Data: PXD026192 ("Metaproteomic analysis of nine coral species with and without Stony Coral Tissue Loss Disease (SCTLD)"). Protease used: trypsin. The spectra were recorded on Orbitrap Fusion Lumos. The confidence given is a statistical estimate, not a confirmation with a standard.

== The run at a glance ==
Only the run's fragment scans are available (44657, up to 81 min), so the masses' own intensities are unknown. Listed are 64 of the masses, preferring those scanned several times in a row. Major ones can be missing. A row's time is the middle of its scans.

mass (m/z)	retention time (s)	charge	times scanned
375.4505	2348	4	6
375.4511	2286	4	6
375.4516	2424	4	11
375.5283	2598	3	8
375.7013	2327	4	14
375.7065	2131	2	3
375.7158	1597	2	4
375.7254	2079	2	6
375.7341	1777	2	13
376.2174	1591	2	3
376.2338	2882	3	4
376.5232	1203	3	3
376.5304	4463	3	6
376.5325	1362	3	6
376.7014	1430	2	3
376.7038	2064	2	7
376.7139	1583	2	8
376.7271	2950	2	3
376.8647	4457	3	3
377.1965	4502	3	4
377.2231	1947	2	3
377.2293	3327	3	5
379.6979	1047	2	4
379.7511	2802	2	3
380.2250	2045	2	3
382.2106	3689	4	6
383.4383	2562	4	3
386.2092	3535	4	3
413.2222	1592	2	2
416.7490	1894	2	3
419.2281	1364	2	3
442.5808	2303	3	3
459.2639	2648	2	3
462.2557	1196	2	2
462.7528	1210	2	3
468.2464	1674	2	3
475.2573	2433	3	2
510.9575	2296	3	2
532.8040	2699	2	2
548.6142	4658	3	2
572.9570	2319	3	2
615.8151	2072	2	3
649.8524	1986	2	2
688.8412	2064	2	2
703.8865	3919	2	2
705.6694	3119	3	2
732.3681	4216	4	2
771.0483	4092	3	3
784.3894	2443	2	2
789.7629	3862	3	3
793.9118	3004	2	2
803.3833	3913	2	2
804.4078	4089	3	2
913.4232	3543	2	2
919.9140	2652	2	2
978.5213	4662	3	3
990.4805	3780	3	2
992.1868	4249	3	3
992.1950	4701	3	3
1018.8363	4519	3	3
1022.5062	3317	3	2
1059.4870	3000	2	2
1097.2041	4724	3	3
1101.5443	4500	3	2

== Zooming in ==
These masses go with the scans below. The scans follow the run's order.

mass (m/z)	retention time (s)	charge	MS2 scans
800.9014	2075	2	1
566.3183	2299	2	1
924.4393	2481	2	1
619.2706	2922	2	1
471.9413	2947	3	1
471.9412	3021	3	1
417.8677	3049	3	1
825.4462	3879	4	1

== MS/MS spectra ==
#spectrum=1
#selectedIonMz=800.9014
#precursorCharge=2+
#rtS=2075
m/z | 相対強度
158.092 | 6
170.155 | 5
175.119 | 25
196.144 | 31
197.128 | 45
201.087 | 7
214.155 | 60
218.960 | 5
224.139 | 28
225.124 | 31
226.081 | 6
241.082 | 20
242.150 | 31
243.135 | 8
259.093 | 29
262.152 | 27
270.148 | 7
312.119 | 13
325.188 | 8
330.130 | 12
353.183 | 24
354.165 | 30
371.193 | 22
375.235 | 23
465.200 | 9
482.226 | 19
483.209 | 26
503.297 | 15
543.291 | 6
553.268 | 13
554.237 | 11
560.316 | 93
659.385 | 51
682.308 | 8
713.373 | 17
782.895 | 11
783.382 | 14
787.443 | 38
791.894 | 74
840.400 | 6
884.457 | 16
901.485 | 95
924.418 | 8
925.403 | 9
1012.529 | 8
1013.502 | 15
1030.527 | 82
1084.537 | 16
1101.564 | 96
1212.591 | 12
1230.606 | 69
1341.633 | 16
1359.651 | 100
Peak identities: 175.119 (y1), 262.152 (y2), 375.235 (y3), 503.297 (y4), 560.316 (y5), 659.385 (y6), 787.443 (y7), 901.485 (y8), 1030.527 (y9), 1101.564 (y10), 1230.606 (y11), 1359.651 (y12), 242.150 (b2), 371.193 (b3), 158.092 (y1-NH3), 543.291 (y5-NH3), 884.457 (y8-NH3), 1013.502 (y9-NH3), 1084.537 (y10-NH3), 1212.591 (y11-H2O), 1341.633 (y12-H2O), 224.139 (b2-H2O), 225.124 (b2-NH3), 353.183 (b3-H2O), 354.165 (b3-NH3), 482.226 (b4-H2O), 483.209 (b4-NH3), 682.308 (b6-H2O), 214.155 (a2), 791.894 (p-H2O^2), 201.087 (int EA), 241.082 (int EE-H2O), 243.135 (int LE), 259.093 (int EE), 312.119 (int EEA-H2O), 330.130 (int EEA)
What it could be:
1. QLEEAENQVGQLSR (very high)

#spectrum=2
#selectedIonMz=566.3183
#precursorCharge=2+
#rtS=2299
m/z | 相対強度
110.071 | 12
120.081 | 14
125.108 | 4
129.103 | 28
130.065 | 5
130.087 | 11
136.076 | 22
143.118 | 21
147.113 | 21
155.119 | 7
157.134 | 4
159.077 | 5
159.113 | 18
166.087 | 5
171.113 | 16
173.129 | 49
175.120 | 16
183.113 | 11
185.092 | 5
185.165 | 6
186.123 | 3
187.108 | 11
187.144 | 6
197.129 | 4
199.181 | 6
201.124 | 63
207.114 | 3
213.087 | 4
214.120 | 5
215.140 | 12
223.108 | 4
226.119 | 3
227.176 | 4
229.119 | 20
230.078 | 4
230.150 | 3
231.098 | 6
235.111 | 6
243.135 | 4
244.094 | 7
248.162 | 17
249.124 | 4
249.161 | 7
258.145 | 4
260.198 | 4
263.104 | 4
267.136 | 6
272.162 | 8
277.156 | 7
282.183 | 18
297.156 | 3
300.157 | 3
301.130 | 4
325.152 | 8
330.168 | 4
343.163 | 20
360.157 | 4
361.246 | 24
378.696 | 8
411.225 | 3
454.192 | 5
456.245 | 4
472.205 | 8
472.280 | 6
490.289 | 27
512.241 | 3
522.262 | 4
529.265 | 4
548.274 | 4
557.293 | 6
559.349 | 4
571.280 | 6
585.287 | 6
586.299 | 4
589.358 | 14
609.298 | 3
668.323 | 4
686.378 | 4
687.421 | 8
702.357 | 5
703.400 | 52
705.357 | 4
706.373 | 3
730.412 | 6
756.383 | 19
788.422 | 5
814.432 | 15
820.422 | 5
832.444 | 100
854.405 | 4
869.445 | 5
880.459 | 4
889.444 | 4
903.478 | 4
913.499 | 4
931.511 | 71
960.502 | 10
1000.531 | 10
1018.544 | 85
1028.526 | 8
Peak identities: 147.113 (y1), 248.162 (y2), 361.246 (y3), 490.289 (y4), 589.358 (y5), 703.400 (y6), 832.444 (y7), 931.511 (y8), 1018.544 (y9), 201.124 (b2), 129.103 (y1-H2O), 130.087 (y1-NH3), 230.150 (y2-H2O), 472.280 (y4-H2O), 686.378 (y6-NH3), 814.432 (y7-H2O), 913.499 (y8-H2O), 1000.531 (y9-H2O), 183.113 (b2-H2O), 282.183 (b3-H2O), 411.225 (b4-H2O), 173.129 (a2), 159.113 (int SV-CO), 186.123 (int NV-CO), 187.108 (int SV), 187.144 (int LT-CO), 197.129 (int LT-H2O), 214.120 (int NV), 215.140 (int LT), 229.119 (int VE), 243.135 (int EL), 244.094 (int EN), 325.152 (int VEN-H2O), 343.163 (int VEN), 456.245 (int NVEL), 472.205 (int ENVE)
What it could be:
1. LSVENVELTK (very high)

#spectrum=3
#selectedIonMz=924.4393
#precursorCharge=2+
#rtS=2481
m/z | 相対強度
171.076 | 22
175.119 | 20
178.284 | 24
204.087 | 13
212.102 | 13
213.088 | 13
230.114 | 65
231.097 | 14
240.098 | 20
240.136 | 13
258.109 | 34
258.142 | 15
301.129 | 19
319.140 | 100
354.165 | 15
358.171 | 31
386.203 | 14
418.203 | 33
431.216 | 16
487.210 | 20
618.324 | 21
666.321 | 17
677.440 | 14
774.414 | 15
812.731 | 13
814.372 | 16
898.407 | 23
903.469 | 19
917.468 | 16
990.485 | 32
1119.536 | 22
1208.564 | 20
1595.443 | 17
Peak identities: 319.140 (y2), 418.203 (y3), 618.324 (y5), 774.414 (y7), 903.469 (y8), 990.485 (y9), 1119.536 (y10), 230.114 (b2), 358.171 (b3), 487.210 (b4), 301.129 (y2-H2O), 212.102 (b2-H2O), 213.088 (b2-NH3), 240.098 (int QE-H2O), 258.109 (int QE)
What it could be:
1. TQQELEESEGVTVVHY (very high)

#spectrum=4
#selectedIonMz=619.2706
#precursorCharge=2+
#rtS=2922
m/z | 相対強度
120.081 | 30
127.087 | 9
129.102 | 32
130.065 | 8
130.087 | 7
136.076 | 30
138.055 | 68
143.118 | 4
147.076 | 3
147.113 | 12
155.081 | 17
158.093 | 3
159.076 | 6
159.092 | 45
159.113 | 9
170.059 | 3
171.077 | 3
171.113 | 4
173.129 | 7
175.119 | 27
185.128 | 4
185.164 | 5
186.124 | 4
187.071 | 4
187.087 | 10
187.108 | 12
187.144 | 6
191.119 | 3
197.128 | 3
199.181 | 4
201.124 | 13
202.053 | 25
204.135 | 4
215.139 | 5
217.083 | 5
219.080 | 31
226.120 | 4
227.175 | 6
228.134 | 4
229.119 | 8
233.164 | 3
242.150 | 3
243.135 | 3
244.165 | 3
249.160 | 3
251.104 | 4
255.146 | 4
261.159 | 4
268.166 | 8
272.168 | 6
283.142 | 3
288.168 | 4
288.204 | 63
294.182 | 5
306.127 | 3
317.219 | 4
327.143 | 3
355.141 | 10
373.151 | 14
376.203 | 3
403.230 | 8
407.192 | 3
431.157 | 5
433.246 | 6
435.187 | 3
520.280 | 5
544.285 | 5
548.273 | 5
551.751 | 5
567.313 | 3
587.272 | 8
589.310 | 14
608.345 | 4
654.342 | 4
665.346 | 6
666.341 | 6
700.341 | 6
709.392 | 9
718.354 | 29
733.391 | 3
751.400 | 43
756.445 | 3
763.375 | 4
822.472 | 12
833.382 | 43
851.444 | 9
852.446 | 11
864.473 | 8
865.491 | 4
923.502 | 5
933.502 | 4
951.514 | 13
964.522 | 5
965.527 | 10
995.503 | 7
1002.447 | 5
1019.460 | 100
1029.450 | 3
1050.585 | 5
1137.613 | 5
Peak identities: 175.119 (y1), 288.204 (y2), 403.230 (y3), 589.310 (y4), 718.354 (y5), 833.382 (y6), 1019.460 (y7), 219.080 (b2), 158.093 (y1-NH3), 700.341 (y5-H2O), 155.081 (b2-CH4SO), 587.272 (p-CH4SO^2), 431.157 (int WDE), 159.092 (imm. W)
What it could be:
1. AM(+15.99)WDEWDLR (very high)

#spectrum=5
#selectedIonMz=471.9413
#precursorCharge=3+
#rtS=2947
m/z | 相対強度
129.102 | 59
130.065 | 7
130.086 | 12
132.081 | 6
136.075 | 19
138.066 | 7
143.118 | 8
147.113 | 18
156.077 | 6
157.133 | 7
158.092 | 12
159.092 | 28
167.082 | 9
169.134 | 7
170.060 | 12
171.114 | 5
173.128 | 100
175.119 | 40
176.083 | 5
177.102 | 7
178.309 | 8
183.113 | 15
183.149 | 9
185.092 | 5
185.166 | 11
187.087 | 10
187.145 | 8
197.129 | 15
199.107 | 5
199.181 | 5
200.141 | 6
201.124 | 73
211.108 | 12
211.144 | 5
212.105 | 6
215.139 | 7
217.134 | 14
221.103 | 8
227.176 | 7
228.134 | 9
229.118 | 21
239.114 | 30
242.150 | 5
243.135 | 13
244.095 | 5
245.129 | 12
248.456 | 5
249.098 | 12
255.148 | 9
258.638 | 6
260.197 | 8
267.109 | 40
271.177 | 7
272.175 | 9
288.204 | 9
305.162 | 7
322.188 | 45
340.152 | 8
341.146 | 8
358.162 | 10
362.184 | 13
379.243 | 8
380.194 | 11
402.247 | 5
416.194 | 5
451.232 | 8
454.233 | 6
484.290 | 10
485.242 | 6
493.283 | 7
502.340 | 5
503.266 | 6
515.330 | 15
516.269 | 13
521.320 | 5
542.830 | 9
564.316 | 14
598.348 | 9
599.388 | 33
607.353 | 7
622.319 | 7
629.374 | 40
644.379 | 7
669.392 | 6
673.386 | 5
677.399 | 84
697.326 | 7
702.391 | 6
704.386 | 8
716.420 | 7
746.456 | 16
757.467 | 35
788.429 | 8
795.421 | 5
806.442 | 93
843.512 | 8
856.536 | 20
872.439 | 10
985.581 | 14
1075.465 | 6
Peak identities: 175.119 (y1), 288.204 (y2), 402.247 (y3), 515.330 (y4), 629.374 (y5), 757.467 (y6), 379.243 (y6^2), 856.536 (y7), 985.581 (y8), 542.830 (y9^2), 607.353 (y10^2), 201.124 (b2), 158.092 (y1-NH3), 271.177 (y2-NH3), 484.290 (y8-H2O^2), 598.348 (y10-H2O^2), 183.113 (b2-H2O), 173.128 (a2), 340.152 (int EVE-H2O), 358.162 (int EVE)
What it could be:
1. SLEVEVKNLNIR (very high)
Further peaks fit a co-eluting peptide: HELIEFR (2+, m/z 472.25): 267.109 (b2), 322.188 (y2), 380.194 (b3), 451.232 (y3), 564.316 (y4), 622.319 (b5), 677.399 (y5), 806.442 (y6)

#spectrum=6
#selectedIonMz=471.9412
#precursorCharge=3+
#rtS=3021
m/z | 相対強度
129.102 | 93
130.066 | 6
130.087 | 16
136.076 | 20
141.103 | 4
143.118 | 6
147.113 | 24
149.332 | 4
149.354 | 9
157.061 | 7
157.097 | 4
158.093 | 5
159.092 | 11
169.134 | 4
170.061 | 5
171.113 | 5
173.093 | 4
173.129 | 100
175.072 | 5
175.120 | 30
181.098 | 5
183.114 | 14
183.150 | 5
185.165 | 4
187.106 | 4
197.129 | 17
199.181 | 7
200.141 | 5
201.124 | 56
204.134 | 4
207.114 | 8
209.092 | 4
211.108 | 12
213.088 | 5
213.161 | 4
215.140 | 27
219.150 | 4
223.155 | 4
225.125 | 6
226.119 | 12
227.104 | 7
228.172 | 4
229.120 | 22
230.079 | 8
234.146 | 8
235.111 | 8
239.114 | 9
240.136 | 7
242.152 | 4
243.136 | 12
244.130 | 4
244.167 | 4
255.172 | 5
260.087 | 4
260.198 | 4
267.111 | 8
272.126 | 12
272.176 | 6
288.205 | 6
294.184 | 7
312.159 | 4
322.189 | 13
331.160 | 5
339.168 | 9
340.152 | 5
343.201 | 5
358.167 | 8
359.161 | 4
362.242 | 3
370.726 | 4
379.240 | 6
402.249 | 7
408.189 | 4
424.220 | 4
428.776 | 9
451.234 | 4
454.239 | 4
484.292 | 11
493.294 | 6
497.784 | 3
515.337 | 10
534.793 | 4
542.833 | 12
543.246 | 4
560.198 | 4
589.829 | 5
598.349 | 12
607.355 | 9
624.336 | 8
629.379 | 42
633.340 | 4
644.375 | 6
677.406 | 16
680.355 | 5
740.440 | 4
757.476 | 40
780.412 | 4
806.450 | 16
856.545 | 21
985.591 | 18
The same precursor as scan 5. Recurring here: scan 5's y4, y5, y6, y6^2, y7, y8, y9^2 and y10^2.
Peak identities: 175.120 (y1), 288.205 (y2), 402.249 (y3), 515.337 (y4), 629.379 (y5), 757.476 (y6), 379.240 (y6^2), 856.545 (y7), 428.776 (y7^2), 985.591 (y8), 493.294 (y8^2), 542.833 (y9^2), 607.355 (y10^2), 201.124 (b2), 158.093 (y1-NH3), 740.440 (y6-NH3), 370.726 (y6-NH3^2), 484.292 (y8-H2O^2), 598.349 (y10-H2O^2), 183.114 (b2-H2O), 312.159 (b3-H2O), 497.784 (b9-H2O^2), 173.129 (a2), 340.152 (int EVE-H2O), 358.167 (int EVE)
What it could be:
1. SLEVEVKNLNIR (very high)

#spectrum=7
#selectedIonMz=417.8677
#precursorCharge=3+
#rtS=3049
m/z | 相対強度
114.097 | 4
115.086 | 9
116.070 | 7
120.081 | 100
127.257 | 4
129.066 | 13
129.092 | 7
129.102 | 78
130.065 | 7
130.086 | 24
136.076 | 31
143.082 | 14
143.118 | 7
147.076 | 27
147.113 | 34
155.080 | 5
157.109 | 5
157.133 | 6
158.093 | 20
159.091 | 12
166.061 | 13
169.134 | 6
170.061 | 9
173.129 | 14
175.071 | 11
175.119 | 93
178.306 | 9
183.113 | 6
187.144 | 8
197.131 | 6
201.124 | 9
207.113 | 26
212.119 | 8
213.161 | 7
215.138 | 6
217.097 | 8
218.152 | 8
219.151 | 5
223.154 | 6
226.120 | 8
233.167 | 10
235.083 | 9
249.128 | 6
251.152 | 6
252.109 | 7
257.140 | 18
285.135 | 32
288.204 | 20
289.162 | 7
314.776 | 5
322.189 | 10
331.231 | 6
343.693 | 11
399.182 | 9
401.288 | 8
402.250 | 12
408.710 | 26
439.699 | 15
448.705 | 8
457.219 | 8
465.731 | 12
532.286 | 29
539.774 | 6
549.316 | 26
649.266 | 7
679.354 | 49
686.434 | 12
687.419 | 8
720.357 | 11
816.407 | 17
Peak identities: 175.119 (y1), 289.162 (y2), 532.286 (y4), 679.354 (y5), 816.407 (y6), 408.710 (y6^2), 465.731 (y7^2), 175.071 (b2), 157.109 (y1-H2O), 158.093 (y1-NH3), 457.219 (y7-NH3^2), 147.076 (a2), 120.081 (imm. F)
What it could be:
1. SSFNHFDKNR (high)

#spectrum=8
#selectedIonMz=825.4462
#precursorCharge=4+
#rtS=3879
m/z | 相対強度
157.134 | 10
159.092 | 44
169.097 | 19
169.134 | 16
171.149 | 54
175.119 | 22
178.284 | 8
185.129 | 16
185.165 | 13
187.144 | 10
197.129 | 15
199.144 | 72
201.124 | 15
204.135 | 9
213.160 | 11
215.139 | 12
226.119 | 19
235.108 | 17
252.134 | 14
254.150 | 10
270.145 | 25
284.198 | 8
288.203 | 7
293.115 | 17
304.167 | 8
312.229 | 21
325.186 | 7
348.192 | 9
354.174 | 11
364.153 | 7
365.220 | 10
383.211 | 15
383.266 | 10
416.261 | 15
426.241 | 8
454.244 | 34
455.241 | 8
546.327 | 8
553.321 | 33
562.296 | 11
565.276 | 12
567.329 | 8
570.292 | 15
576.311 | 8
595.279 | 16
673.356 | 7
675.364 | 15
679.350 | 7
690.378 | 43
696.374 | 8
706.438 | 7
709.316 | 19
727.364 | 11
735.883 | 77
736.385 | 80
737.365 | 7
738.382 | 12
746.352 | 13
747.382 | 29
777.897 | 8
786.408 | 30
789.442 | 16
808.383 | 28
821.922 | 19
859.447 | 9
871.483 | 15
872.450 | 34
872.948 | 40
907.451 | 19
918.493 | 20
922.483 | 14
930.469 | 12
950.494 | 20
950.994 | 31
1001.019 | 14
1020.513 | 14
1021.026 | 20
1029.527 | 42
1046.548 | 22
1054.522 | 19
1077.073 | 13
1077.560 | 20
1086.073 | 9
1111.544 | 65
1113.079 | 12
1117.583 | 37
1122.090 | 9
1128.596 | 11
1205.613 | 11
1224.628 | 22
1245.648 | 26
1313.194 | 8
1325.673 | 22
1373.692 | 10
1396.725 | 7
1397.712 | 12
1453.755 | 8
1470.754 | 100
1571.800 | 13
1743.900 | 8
Peak identities: 175.119 (y1), 288.203 (y2), 416.261 (y3), 553.321 (y4), 690.378 (y5), 789.442 (y6), 918.493 (y7), 1046.548 (y8), 1117.583 (y9), 1245.648 (y10), 1373.692 (y11), 1470.754 (y12), 735.883 (y12^2), 1571.800 (y13), 786.408 (y13^2), 821.922 (y14^2), 1743.900 (y15), 872.450 (y15^2), 950.494 (y17^2), 1001.019 (y18^2), 1029.527 (y19^2), 1086.073 (y20^2), 199.144 (b2), 312.229 (b3), 383.266 (b4), 546.327 (b5), 675.364 (b6), 871.483 (b8), 1128.596 (b10), 673.356 (y5-NH3), 727.364 (y12-NH3^2), 777.897 (y13-NH3^2), 1020.513 (y19-H2O^2), 1021.026 (y19-NH3^2), 1077.073 (y20-H2O^2), 1077.560 (y20-NH3^2), 1113.079 (y21-NH3^2), 1205.613 (y22-H2O^2), 171.149 (a2), 157.134 (int IA-CO), 169.134 (int PV-CO), 185.129 (int IA), 185.165 (int VI-CO), 197.129 (int PV), 201.124 (int VT), 213.160 (int VI), 226.119 (int PQ), 235.108 (int AY), 252.134 (int ATP-H2O), 270.145 (int ATP), 284.198 (int VIA), 293.115 (int YE), 348.192 (int IAY), 354.174 (int PQQ), 454.244 (int PVWA), 567.329 (int PVWAI), 159.092 (imm. W), 736.385 (y12^2 13C), 872.948 (y15^2 13C), 950.994 (y17^2 13C)
What it could be:
1. VVIAYEPVWAIGTGVTATPQQAQEVHHQLR (high)

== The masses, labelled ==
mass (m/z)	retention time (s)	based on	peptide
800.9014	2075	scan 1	QLEEAENQVGQLSR
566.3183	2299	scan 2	LSVENVELTK
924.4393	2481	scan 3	TQQELEESEGVTVVHY
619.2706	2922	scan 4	AM(+15.99)WDEWDLR
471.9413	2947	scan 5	SLEVEVKNLNIR
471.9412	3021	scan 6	SLEVEVKNLNIR
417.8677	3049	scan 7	SSFNHFDKNR
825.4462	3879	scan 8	VVIAYEPVWAIGTGVTATPQQAQEVHHQLR